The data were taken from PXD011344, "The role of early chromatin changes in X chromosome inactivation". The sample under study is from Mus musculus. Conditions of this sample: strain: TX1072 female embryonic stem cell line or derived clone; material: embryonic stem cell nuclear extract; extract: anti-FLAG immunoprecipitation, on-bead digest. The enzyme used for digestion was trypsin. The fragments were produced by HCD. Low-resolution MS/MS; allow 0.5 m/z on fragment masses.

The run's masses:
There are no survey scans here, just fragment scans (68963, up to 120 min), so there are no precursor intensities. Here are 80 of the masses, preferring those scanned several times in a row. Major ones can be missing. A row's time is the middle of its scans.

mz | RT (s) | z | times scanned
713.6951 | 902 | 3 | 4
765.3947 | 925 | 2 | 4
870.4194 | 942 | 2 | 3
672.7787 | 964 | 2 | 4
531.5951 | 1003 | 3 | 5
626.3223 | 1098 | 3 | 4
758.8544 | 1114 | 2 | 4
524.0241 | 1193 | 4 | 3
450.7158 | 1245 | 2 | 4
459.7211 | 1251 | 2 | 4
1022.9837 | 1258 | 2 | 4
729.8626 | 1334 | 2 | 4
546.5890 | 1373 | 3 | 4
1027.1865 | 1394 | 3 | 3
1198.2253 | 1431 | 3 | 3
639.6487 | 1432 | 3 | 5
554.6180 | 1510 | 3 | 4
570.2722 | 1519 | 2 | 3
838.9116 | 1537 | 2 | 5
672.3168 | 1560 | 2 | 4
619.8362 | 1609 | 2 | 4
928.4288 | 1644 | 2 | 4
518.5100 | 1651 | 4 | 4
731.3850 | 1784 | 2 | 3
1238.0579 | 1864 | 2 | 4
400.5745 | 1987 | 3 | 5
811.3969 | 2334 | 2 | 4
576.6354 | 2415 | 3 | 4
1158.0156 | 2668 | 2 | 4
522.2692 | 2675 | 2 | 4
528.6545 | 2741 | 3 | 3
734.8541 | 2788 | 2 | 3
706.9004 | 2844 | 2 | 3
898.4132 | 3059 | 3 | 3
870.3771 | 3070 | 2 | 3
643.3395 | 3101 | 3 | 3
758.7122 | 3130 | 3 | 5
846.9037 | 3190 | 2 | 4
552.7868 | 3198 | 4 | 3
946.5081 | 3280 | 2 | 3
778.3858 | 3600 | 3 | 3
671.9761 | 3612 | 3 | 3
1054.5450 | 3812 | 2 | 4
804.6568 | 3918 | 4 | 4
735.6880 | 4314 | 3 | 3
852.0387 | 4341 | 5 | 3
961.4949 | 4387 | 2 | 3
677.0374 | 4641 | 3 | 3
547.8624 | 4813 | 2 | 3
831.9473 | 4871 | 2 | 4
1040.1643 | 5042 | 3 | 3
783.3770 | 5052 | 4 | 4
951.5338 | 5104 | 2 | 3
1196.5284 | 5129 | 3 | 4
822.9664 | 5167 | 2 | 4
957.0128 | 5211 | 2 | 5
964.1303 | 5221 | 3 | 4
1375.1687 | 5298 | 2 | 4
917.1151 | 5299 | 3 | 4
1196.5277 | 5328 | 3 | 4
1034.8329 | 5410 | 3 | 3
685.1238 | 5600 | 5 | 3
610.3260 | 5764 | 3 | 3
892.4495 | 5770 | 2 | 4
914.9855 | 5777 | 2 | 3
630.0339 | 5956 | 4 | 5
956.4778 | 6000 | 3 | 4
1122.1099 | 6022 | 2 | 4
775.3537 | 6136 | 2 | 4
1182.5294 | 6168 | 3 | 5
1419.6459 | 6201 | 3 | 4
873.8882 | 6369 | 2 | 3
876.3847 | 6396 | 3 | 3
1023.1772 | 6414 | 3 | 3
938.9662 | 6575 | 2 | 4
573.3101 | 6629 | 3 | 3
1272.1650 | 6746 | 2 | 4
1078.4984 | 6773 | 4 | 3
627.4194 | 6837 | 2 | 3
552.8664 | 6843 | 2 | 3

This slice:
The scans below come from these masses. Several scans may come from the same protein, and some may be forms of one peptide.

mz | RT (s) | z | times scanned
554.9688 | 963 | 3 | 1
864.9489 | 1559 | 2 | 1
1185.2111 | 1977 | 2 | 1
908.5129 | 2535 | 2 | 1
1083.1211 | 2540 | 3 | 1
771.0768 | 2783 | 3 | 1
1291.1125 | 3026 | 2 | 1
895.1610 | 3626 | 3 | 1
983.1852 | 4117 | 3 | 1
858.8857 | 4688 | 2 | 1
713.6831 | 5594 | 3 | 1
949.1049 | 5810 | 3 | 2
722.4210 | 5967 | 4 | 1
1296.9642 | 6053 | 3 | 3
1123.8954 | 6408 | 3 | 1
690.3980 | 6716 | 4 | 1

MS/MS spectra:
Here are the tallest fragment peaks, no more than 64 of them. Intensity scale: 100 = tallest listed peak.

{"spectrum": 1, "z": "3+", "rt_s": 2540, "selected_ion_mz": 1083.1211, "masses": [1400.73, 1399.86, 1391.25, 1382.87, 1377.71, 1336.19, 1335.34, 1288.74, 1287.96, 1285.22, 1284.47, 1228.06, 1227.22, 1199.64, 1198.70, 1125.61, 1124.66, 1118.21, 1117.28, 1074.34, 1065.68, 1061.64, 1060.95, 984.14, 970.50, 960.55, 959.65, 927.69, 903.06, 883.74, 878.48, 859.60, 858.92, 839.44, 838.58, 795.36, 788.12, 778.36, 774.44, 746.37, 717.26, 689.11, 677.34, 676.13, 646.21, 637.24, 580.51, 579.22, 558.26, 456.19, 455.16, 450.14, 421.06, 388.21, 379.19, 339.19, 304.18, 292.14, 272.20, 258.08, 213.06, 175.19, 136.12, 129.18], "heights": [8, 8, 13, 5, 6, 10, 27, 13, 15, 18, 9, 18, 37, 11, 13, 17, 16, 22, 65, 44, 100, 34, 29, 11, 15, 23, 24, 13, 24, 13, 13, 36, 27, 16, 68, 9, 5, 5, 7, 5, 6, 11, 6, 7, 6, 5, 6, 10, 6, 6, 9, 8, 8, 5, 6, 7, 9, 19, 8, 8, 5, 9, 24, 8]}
ID: ASYQETDGYCPDLEPSDSEAEGEGSKETPR (prob. 99%)
From: Protein Jade-3 (Jade3, Q6IE82)
Annotated peaks:
  1065.68 y20++
  838.58 y16++
  1117.28 y21++
  1227.22 y23++
  1335.34 y25++
  959.65 y18++
  136.12 Imm-Y
  903.06 y17++ or y8+
  1198.70 y22++
  579.22 b5+
  175.19 y1+
  795.36 b7+
  1284.47 y24++
  450.14 b4+
  272.20 y2+
  1399.86 y26++
  774.44 y7+
  717.26 y6+
  580.51 y11++
  746.37 y14++

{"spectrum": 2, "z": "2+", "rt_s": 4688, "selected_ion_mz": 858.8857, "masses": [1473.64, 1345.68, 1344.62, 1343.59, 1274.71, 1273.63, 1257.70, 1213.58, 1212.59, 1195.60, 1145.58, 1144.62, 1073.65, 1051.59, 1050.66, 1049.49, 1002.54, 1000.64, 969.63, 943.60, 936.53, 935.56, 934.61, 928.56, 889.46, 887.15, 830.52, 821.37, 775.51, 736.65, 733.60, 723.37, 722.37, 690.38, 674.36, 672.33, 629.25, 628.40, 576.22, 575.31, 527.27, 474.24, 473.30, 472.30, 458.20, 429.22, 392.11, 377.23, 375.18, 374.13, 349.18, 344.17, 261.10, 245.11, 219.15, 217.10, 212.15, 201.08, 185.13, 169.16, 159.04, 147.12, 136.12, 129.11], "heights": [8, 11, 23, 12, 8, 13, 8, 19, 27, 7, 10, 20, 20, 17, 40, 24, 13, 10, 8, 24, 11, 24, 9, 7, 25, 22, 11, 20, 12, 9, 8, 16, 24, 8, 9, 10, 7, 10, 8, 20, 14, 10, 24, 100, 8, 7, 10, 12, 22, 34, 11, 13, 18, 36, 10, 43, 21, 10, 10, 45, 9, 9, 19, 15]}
ID: LMEMYNNVFCPPMK (prob. 99%)
From: SLIT-ROBO Rho GTPase-activating protein 2 (Srgap2, Q91Z67)
Annotated peaks:
  472.30 y4+
  217.10 a2+
  245.11 b2+
  374.13 b3+
  1212.59 y10+
  935.56 y8+
  1049.49 y9+
  722.37 y6+
  473.30 y4+ isotope
  375.18 y3+
  821.37 y7+
  575.31 y5+
  1213.58 y10+ isotope
  136.12 Imm-Y
  261.10 y2-NH3+
  129.11 y1-H2O+
  1343.59 y11+
  936.53 y8+ isotope
  672.33 y11++
  147.12 y1+
  576.22 y5+ isotope
  1195.60 y10-NH3+

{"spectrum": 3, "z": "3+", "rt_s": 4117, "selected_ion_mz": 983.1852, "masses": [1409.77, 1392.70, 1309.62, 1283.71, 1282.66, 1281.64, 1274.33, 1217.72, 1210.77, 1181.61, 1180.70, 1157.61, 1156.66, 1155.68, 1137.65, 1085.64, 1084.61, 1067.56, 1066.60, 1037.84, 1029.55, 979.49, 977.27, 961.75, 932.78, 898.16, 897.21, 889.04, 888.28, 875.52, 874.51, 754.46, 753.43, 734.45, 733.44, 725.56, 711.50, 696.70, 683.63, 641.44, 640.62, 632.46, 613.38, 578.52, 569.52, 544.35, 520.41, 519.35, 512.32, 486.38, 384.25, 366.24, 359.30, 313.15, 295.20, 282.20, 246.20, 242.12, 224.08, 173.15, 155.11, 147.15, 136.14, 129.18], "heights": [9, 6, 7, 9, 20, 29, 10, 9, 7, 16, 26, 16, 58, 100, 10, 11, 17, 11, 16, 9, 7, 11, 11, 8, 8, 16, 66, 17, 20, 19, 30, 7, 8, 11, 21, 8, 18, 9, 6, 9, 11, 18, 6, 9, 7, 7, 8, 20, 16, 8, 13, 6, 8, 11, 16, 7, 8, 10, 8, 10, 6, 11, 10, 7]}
ID: KTTPPSVYPLAPGSAAQTNSM(ox)VTLGCLVK (prob. 99%)
From: Ig gamma-1 chain C region, membrane-bound form (Ighg1, P01869)
Annotated peaks:
  1155.68 b11+
  897.21 y18++
  1156.66 b11+ isotope
  874.51 b8+
  1281.64 y12+
  1180.70 y11+
  733.44 y7+
  1282.66 y12+ isotope
  519.35 y5+
  875.52 b8+ isotope
  711.50 b7+
  632.46 y6+
  1084.61 b10+
  1181.61 y11+ isotope
  1066.60 y10+
  979.49 y9+
  1085.64 b10+ isotope
  313.15 b3-H2O+
  147.15 y1+
  977.27 prec-H2O+++
  1067.56 y10+ isotope
  1137.65 b11-H2O+
  136.14 Imm-Y
  1409.77 y13+
  578.52 b11++
  1037.84 y21++
  932.78 y19++ or b19-H2O++
  725.56 b15-H2O++
  359.30 y3+
  486.38 b9++
  520.41 y5+ isotope
  246.20 y2+
  129.18 y1-H2O+

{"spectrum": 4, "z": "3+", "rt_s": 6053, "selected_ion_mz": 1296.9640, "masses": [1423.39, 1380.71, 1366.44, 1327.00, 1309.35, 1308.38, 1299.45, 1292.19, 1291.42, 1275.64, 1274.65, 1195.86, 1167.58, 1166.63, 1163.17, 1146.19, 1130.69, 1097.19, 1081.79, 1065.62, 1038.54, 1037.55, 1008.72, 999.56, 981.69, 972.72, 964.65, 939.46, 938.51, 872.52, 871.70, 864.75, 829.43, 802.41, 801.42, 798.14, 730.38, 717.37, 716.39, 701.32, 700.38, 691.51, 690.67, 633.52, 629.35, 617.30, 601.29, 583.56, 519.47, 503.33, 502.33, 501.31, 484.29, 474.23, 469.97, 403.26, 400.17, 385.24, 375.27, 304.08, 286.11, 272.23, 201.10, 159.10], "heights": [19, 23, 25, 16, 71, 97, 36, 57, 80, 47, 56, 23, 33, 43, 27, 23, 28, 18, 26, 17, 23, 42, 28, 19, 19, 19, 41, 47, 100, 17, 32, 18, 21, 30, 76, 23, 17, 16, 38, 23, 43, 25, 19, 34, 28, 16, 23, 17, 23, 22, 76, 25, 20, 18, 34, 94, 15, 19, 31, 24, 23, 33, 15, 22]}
ID: VTCVVVDISKDDPEVQFSWFVDDVEVHTAQTQPR (prob. 99%)
From: Ig gamma-1 chain C region, membrane-bound form (Ighg1, P01869)
Annotated peaks:
  938.51 y8+
  1308.38 y22++
  403.26 b4+
  801.42 y7+
  502.33 b5+
  1274.65 b12+
  1275.64 b12+ isotope
  939.46 y8+ isotope
  700.38 y6+
  1166.63 y10+
  1037.55 y9+
  964.65 y16++
  716.39 b7+
  469.97 y8++
  633.52 y11++
  272.23 y2+
  1167.58 y10+ isotope
  375.27 a4+
  802.41 y7+ isotope
  629.35 y5+
  1163.17 y30+++
  1081.79 y18++
  501.31 y4+
  304.08 b3+
  701.32 y6+ isotope
  519.47 y9++
  798.14 y14++
  286.11 b3-H2O+
  1038.54 y9+ isotope
  1380.71 y12+
  601.29 b6+
  503.33 b5+ isotope
  159.10 Imm-W
  829.43 b8+
  484.29 b5-H2O+ or y4-NH3+
  972.72 b18-H2O++
  981.69 b18++
  1423.39 y24++
  385.24 b4-H2O+
  1097.19 y28+++
  864.75 b16++
  1065.62 b19-H2O++
  717.37 b7+ isotope
  400.17 y3+
  201.10 b2+

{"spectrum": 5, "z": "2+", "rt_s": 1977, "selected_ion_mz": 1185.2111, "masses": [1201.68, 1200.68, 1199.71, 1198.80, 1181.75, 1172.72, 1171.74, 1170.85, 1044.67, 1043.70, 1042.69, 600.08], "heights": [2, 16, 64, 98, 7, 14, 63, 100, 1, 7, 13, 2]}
ID: KLIIYLTILAGTALVTHSSVQK (prob. 60%)
From: Probable inactive serine protease 37 (Prss37, Q9DAA4), if the peptide is right
Annotated peaks:
  1170.85 y11+
  1171.74 y11+ isotope
  1181.75 b11-H2O+

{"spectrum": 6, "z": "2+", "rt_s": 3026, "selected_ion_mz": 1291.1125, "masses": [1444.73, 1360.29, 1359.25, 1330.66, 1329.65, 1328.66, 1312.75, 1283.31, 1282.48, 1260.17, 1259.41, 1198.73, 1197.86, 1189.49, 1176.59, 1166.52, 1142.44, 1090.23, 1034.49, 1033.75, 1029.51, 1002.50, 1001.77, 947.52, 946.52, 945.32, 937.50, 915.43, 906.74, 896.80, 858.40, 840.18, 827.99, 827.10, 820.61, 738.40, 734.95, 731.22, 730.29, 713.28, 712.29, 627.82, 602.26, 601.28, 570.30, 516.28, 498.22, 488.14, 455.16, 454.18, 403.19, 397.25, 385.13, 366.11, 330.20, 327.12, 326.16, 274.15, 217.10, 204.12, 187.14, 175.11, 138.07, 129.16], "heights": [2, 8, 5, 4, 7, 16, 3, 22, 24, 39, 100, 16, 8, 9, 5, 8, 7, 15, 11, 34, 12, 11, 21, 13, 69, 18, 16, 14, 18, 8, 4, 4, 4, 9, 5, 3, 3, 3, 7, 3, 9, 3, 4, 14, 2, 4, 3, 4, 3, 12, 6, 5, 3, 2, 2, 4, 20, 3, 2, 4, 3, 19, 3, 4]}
ID: SVSELPIM(ox)HQDWLNGKEFKC(triox)R (prob. 90%)
From: Ig gamma-1 chain C region, membrane-bound form (Ighg1, P01869)
Annotated peaks:
  1033.75 y16++
  326.16 y2+
  175.11 y1+
  1328.66 y10+
  1090.23 y17++
  915.43 y7+
  601.28 y4+
  454.18 y3+
  1029.51 y8+
  712.29 y5-H2O+
  730.29 y5+
  1329.65 y10+ isotope
  1142.44 y9+
  403.19 b4+
  858.40 y6+
  602.26 y4+ isotope
  516.28 b5+
  274.15 b3+
  455.16 y3+ isotope
  731.22 y5+ isotope
  187.14 b2+
  385.13 b4-H2O+
  498.22 b5-H2O+

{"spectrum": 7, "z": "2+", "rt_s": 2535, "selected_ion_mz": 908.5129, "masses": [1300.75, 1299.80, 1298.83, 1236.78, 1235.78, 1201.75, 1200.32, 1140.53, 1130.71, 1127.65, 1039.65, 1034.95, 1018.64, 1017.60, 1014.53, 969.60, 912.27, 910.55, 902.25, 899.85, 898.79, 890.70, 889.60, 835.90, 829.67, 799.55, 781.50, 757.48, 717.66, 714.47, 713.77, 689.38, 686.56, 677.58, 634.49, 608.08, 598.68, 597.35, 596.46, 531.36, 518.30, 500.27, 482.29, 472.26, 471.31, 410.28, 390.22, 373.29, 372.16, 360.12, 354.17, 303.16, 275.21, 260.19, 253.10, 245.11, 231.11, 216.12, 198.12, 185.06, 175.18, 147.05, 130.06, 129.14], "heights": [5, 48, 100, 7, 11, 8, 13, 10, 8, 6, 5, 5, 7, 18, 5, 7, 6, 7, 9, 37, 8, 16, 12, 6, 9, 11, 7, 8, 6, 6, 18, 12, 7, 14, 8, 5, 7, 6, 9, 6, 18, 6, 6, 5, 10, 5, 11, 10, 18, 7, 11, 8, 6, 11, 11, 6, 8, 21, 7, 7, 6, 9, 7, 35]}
ID: ASGSSKPAIQSISASALLK (prob. 99%)
From: Protein MCM10 homolog (Mcm10, Q0VBD2)
Annotated peaks:
  1298.83 y13+
  1299.80 y13+ isotope
  899.85 prec-H2O++
  129.14 y1-H2O+
  216.12 b3+
  372.16 b5-H2O+
  1017.60 y10+
  518.30 b6+
  689.38 y7+
  889.60 y9+
  799.55 b9+
  390.22 b5+
  260.19 y2+
  373.29 y3+
  829.67 y17++
  147.05 y1+
  757.48 y15++
  303.16 b4+
  1201.75 y12+
  1130.71 y11+
  198.12 b3-H2O+
  910.55 b10-NH3+
  781.50 b9-H2O+
  1018.64 y10+ isotope
  500.27 b6-H2O+
  275.21 a4+
  1127.65 b12+
  531.36 y5+
  1014.53 b11+

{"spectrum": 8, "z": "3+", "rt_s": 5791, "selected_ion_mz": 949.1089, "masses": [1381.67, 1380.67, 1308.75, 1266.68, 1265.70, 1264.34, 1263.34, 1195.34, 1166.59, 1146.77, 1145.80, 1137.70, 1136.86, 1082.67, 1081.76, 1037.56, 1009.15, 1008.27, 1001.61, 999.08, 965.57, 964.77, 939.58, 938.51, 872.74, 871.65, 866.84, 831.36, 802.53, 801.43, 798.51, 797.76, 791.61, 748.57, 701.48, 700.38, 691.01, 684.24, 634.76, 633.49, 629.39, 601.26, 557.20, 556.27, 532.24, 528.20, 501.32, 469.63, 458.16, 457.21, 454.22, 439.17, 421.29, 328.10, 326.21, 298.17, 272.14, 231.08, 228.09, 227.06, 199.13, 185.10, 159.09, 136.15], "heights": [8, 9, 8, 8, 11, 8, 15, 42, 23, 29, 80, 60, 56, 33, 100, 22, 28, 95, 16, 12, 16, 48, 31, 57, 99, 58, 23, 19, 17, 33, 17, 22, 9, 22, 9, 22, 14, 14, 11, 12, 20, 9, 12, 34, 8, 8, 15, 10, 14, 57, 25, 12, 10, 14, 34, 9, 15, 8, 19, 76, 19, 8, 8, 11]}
Compared with scan 4, the neutral mass is about 1043.57 Da lighter. The peaks in common include that scan's y7+, y8+, y9+, y10+, y11++, y12+, y16++ and y18++. Moved by the same mass: scan 4's b12+ to 231.08 (b2+ here).
ID: DDPEVQFSWFVDDVEVHTAQTQPR (prob. 99%)
From: Ig gamma-1 chain C region, membrane-bound form (Ighg1, P01869)
Annotated peaks:
  1081.76 y18++
  872.74 y22+++
  1008.27 y17++
  1145.80 y19++
  871.65 y15++
  938.51 y8+
  457.21 b4+
  964.77 y16++
  1195.34 y20++
  556.27 b5+
  801.43 y7+
  939.58 y8+ isotope
  1166.59 y10+
  748.57 y13++
  700.38 y6+
  1037.56 y9+
  629.39 y5+
  831.36 b7+
  802.53 y7+ isotope
  272.14 y2+
  501.32 y4+
  328.10 b3+
  691.01 y12++
  458.16 b4+ isotope
  684.24 b6+
  557.20 b5+ isotope
  999.08 y17-H2O++
  633.49 y11++
  439.17 b4-H2O+
  1265.70 y11+
  1380.67 y12+
  701.48 y6+ isotope
  1266.68 y11+ isotope
  528.20 a5+
  231.08 b2+
  159.09 Imm-W
  1381.67 y12+ isotope

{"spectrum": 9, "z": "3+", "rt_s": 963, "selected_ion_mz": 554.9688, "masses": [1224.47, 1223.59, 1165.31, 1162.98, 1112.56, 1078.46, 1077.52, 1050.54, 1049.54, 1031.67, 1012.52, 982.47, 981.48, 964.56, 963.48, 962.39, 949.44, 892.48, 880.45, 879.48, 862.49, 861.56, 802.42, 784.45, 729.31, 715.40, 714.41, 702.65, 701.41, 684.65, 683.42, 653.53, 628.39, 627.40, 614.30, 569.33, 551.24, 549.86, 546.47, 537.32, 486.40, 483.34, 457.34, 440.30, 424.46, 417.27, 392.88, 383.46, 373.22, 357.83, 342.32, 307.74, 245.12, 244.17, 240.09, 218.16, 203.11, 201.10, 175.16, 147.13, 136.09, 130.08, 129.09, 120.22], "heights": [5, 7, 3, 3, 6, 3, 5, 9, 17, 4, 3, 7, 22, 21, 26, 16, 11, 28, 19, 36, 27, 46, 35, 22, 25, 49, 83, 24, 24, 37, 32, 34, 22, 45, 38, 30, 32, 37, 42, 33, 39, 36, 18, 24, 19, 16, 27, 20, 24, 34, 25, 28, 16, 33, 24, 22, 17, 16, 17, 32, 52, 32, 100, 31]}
ID: RTDLQSTFSGGRIPK (prob. 99%)
From: Protein MCM10 homolog (Mcm10, Q0VBD2)
Annotated peaks:
  129.09 a1+ or y1-H2O+
  714.41 y7+
  715.40 y7+ isotope
  861.56 y8+
  627.40 y6+
  486.40 b4+
  614.30 b5+
  802.42 b7+
  357.83 y7++
  244.17 y2+
  147.13 y1+
  120.22 Imm-F
  307.74 b5++
  392.88 b7-H2O++
  862.49 y8+ isotope
  701.41 b6+
  240.09 b2-H2O+
  373.22 b3+
  628.39 y6+ isotope
  784.45 b7-H2O+
  1049.54 y10+
  949.44 b8+
  1050.54 y10+ isotope
  1031.67 y10-H2O+

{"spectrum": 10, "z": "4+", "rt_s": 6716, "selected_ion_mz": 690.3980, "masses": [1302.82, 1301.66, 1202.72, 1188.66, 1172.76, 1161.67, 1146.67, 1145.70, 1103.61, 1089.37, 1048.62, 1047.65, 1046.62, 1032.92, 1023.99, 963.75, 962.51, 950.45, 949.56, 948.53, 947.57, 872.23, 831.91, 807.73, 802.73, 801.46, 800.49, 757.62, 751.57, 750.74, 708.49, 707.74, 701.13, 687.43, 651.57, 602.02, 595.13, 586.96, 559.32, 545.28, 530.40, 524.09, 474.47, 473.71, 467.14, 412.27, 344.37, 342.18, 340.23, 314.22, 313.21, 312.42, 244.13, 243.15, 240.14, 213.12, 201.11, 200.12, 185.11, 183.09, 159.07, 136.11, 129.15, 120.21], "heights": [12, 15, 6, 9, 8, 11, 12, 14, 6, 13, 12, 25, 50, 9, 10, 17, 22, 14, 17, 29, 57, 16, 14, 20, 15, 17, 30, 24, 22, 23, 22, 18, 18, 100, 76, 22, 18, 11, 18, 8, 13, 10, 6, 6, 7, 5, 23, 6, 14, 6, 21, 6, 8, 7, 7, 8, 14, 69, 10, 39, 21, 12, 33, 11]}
ID: AQLVVIAHDVDPIELVVFLPALCRK (prob. 99%)
From: Large ribosomal subunit protein eL8 (Rpl7a, P12970)
Annotated peaks:
  687.43 y6+
  200.12 b2+
  947.57 y8+ or b9+
  1046.62 y9+ or b10+
  183.09 b2-NH3+
  129.15 y1-H2O+
  800.49 y7+
  344.37 y6++
  313.21 b3+
  807.73 b15++
  801.46 y7+ isotope
  1145.70 y10+
  1146.67 y10+ isotope
  1161.67 b11+
  120.21 Imm-F
  524.09 b10++ or y9++
  1032.92 y18++
  412.27 b4+

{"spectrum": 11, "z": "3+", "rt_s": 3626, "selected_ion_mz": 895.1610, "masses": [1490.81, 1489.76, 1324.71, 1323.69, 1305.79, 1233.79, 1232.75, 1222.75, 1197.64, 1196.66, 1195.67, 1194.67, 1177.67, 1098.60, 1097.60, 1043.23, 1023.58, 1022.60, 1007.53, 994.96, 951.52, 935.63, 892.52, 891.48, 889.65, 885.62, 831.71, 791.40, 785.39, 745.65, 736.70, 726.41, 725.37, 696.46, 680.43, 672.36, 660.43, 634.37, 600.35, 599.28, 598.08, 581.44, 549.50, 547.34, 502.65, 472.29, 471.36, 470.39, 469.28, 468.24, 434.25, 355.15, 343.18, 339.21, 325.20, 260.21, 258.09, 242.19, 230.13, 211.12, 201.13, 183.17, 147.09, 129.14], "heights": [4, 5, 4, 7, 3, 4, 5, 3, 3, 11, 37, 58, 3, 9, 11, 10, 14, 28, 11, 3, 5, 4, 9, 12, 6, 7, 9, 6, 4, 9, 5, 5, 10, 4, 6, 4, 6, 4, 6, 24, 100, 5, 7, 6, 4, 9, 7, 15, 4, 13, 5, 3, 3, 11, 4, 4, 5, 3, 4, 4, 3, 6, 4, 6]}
ID: AASIKQPPGTAPLQEPPDSSLQPLLK (prob. 99%)
From: Protein MCM10 homolog (Mcm10, Q0VBD2)
Annotated peaks:
  598.08 y11++ or y5+
  1194.67 y11+
  1195.67 y11+ isotope
  1022.60 b11+
  470.39 y4+
  1023.58 b11+ isotope
  1097.60 y10+
  1043.23 y20++
  745.65 b15++
  1098.60 y10+ isotope
  831.71 y15++
  549.50 y10++
  885.62 y8+
  1323.69 y12+
  129.14 y1-H2O+
  951.52 b10+
  1232.75 b13+
  1489.76 b15+
  1324.71 y12+ isotope
  230.13 b3+
  1490.81 b15+ isotope
  325.20 b4-H2O+
  147.09 y1+
  696.46 b7+
  260.21 y2+
  1233.79 b13+ isotope
  1305.79 y12-H2O+
  1177.67 y11-NH3+
  242.19 y2-H2O+
  343.18 b4+

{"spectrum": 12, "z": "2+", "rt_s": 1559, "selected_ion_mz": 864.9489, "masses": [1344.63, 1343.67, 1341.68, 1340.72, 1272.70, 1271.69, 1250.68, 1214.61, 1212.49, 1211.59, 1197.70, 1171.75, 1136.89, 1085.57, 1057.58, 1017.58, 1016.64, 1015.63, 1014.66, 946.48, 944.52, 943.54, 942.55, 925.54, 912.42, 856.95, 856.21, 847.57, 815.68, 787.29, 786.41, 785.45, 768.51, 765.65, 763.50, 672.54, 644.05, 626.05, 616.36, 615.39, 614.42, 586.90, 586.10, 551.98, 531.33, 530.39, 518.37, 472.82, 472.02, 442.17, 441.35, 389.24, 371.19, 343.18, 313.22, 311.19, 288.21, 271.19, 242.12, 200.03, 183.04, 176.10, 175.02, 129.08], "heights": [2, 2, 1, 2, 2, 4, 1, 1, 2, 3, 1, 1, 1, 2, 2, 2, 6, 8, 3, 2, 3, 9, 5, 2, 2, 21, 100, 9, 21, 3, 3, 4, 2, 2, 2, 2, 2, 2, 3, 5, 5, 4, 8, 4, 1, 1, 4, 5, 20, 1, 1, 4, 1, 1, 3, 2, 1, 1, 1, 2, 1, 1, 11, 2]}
ID: QALQGEREGLEETLR (prob. 99%)
From: Neurofilament light polypeptide (Nefl, P08551)
Annotated peaks:
  856.21 prec-H2O++
  175.02 y1+
  518.37 y4+
  389.24 y3+
  551.98 y9++
  1271.69 y11-NH3+
  1211.59 b11+
  313.22 b3+
  1340.72 b12+
  1212.49 b11+ isotope
  200.03 b2+
  1272.70 y11-NH3+ isotope
  1341.68 b12+ isotope
  288.21 y2+

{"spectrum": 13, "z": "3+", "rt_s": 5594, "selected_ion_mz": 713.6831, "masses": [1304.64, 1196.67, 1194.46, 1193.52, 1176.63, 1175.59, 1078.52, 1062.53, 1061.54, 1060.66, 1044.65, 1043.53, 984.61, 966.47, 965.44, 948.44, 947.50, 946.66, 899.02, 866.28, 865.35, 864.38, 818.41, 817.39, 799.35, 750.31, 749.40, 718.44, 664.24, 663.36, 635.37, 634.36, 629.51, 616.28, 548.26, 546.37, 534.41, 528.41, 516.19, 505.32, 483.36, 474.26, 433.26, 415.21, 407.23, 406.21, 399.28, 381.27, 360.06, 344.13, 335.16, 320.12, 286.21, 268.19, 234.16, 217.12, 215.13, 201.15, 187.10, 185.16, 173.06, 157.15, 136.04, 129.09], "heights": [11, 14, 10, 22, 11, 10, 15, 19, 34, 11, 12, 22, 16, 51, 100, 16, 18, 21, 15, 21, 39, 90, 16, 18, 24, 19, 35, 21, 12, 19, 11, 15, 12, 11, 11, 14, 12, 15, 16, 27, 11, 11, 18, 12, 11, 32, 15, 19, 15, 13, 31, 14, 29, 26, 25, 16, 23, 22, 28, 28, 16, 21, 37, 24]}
ID: LATLFGDVEDLTDDEVATSK (prob. 99%)
From: Protein MCM10 homolog (Mcm10, Q0VBD2)
Annotated peaks:
  965.44 y9+
  864.38 y8+
  966.47 y9+ isotope
  865.35 y8+ isotope
  749.40 y7+
  1061.54 b10+
  406.21 y4+
  335.16 y3+
  286.21 b3+
  185.16 b2+
  505.32 y5+
  268.19 b3-H2O+
  234.16 y2+
  799.35 b8-H2O+
  129.09 y1-H2O+
  1193.52 y11+
  1043.53 b10-H2O+
  718.44 b7+
  157.15 a2+
  750.31 y7+ isotope
  1062.53 b10+ isotope
  381.27 b4-H2O+
  817.39 b8+
  217.12 y2-NH3+
  528.41 b5-H2O+
  634.36 y6+
  399.28 b4+
  1078.52 y10+
  546.37 b5+
  1044.65 b10-H2O+ isotope
  629.51 b12-H2O++
  483.36 y9++
  1304.64 y12-H2O+
  407.23 y4+ isotope
  1194.46 y11+ isotope
  1175.59 y11-H2O+

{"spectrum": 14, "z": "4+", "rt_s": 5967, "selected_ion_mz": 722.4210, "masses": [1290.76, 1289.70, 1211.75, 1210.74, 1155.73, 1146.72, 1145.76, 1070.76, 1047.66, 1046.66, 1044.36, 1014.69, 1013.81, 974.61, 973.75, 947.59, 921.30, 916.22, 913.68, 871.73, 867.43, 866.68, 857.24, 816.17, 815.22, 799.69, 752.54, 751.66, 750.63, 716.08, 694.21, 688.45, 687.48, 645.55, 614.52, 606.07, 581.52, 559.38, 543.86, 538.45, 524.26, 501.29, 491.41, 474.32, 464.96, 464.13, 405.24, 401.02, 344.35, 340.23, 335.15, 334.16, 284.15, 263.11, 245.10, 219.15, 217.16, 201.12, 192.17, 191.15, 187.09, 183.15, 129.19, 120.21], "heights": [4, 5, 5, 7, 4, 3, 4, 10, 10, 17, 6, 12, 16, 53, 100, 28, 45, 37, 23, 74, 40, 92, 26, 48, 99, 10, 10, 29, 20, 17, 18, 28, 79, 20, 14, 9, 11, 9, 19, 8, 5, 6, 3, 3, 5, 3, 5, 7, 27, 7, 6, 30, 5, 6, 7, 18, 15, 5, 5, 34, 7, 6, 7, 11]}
Compared with scan 10, this peptide measures about 128.09 Da heavier. Shared peaks include scan 10's y6+, y6++ and y10+. Moved by the same mass, divided by the ion's charge: scan 10's b11+ to 1289.70 (b12+ here), b15++ to 871.73 (b16++ here).
ID: KAQLVVIAHDVDPIELVVFLPALCRK (prob. 99%)
From: Large ribosomal subunit protein eL8 (Rpl7a, P12970)
Annotated peaks:
  815.22 b15++
  687.48 y6+
  871.73 b16++
  921.30 b17++
  688.45 y6+ isotope
  947.59 y8+
  344.35 y6++
  857.24 y15++
  750.63 b14++
  645.55 b12++
  543.86 b15+++
  694.21 b13++
  1046.66 y9+
  614.52 b17+++
  120.21 Imm-F
  581.52 b16+++
  1047.66 y9+ isotope
  799.69 y14++
  538.45 b10++
  129.19 y1-H2O+
  401.02 y7++
  183.15 b2-NH3+
  1044.36 b19++
  1289.70 b12+
  1145.76 y10+
  1290.76 b12+ isotope
  1146.72 y10+ isotope
  474.32 y8++

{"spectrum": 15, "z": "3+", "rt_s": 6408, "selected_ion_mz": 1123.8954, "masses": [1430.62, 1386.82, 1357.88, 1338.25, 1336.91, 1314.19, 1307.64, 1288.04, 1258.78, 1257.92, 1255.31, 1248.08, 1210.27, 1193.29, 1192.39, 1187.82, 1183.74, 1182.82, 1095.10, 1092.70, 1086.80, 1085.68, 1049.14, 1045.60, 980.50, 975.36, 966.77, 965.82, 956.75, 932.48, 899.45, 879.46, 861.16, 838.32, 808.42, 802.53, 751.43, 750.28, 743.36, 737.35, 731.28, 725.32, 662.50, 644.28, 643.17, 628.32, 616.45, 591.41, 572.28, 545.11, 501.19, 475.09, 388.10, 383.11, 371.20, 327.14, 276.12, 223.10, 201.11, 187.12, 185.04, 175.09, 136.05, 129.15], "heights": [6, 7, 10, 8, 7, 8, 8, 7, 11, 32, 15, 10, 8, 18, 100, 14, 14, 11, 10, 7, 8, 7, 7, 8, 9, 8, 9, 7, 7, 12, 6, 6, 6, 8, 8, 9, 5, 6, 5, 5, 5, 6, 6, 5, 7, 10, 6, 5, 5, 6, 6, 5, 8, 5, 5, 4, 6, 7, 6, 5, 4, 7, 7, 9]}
ID: SYSSSSGSLMPSLENLDLSQVAAISNDLKSIR (prob. 90%)
From: Neurofilament light polypeptide (Nefl, P08551)
Annotated peaks:
  1192.39 y22++
  1257.92 y23++
  1187.82 y11+
  932.48 y8+
  628.32 a7+
  1095.10 y31+++
  1357.88 y25++
  1045.60 y9+
  1314.19 y24++
  838.32 b9-H2O+
  136.05 Imm-Y
  175.09 y1+
  223.10 a2+
  616.45 y5+
  725.32 b8-H2O+
  731.28 y6+
  743.36 b8+

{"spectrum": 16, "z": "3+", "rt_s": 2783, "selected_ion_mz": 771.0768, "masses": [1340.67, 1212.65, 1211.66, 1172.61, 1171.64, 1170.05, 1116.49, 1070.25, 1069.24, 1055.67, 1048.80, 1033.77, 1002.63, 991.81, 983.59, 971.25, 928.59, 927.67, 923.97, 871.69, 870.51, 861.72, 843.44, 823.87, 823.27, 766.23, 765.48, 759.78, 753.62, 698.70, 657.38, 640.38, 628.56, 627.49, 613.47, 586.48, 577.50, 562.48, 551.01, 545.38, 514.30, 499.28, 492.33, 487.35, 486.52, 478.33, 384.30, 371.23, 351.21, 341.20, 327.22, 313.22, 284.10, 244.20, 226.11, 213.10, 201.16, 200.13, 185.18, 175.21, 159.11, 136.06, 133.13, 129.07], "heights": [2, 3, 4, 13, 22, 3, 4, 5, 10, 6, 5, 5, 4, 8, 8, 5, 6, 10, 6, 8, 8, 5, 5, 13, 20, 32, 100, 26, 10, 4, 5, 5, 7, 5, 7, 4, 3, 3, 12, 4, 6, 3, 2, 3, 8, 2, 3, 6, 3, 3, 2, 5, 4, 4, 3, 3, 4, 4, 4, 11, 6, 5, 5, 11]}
Relative to scan 12, the neutral mass is about 582.33 Da heavier. Shared peaks include scan 12's b2+, b3+, b12+ and y1+. Moved by the same mass: that scan's y2+ to 870.51 (y7+ here).
ID: QALQGEREGLEETLRNLQAR (prob. 90%)
From: Neurofilament light polypeptide (Nefl, P08551)
Annotated peaks:
  766.23 b7-NH3+
  551.01 y9++
  175.21 y1+
  1069.24 b19++
  486.52 y8++
  870.51 y7+
  627.49 b6+
  313.22 b3+
  1033.77 b18++
  244.20 y4++
  200.13 b2+
  1340.67 b12+

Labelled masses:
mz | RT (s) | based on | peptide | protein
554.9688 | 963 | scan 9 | RTDLQSTFSGGRIPK | Mcm10
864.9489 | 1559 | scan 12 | QALQGEREGLEETLR | Nefl
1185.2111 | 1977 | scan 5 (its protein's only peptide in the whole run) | KLIIYLTILAGTALVTHSSVQK (uncertain) | Prss37, if the peptide is right (rests on one peptide)
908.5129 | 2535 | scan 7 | ASGSSKPAIQSISASALLK | Mcm10
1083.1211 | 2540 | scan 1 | ASYQETDGYCPDLEPSDSEAEGEGSKETPR | Jade3
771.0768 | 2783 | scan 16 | QALQGEREGLEETLRNLQAR | Nefl
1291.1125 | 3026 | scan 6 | SVSELPIM(ox)HQDWLNGKEFKC(triox)R | Ighg1
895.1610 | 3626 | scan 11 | AASIKQPPGTAPLQEPPDSSLQPLLK | Mcm10
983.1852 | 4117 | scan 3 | KTTPPSVYPLAPGSAAQTNSM(ox)VTLGCLVK | Ighg1
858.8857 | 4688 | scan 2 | LMEMYNNVFCPPMK | Srgap2
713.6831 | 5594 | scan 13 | LATLFGDVEDLTDDEVATSK | Mcm10
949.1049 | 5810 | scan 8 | DDPEVQFSWFVDDVEVHTAQTQPR | Ighg1
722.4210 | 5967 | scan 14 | KAQLVVIAHDVDPIELVVFLPALCRK | Rpl7a
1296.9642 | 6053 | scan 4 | VTCVVVDISKDDPEVQFSWFVDDVEVHTAQTQPR | Ighg1
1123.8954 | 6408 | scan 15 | SYSSSSGSLMPSLENLDLSQVAAISNDLKSIR | Nefl
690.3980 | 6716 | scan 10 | AQLVVIAHDVDPIELVVFLPALCRK | Rpl7a

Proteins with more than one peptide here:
- Scans 3, 4, 6 and 8: 4 peptides of Ig gamma-1 chain C region, membrane-bound form (Ighg1, P01869). These scans cover residues 2-30, 136-169 and 179-199 of its 393 residues.
- Scans 7, 9, 11 and 13: 4 peptides of Protein MCM10 homolog (Mcm10, Q0VBD2). These scans cover residues 74-93, 132-157, 443-457 and 557-575 of its 885 residues.
- Scans 10 and 14: 2 peptides of Large ribosomal subunit protein eL8 (Rpl7a, P12970). These scans cover residues 151-176 of its 266 residues.
- Scans 12, 15 and 16: 3 peptides of Neurofilament light polypeptide (Nefl, P08551). These scans cover residues 56-87 and 158-177 of its 543 residues.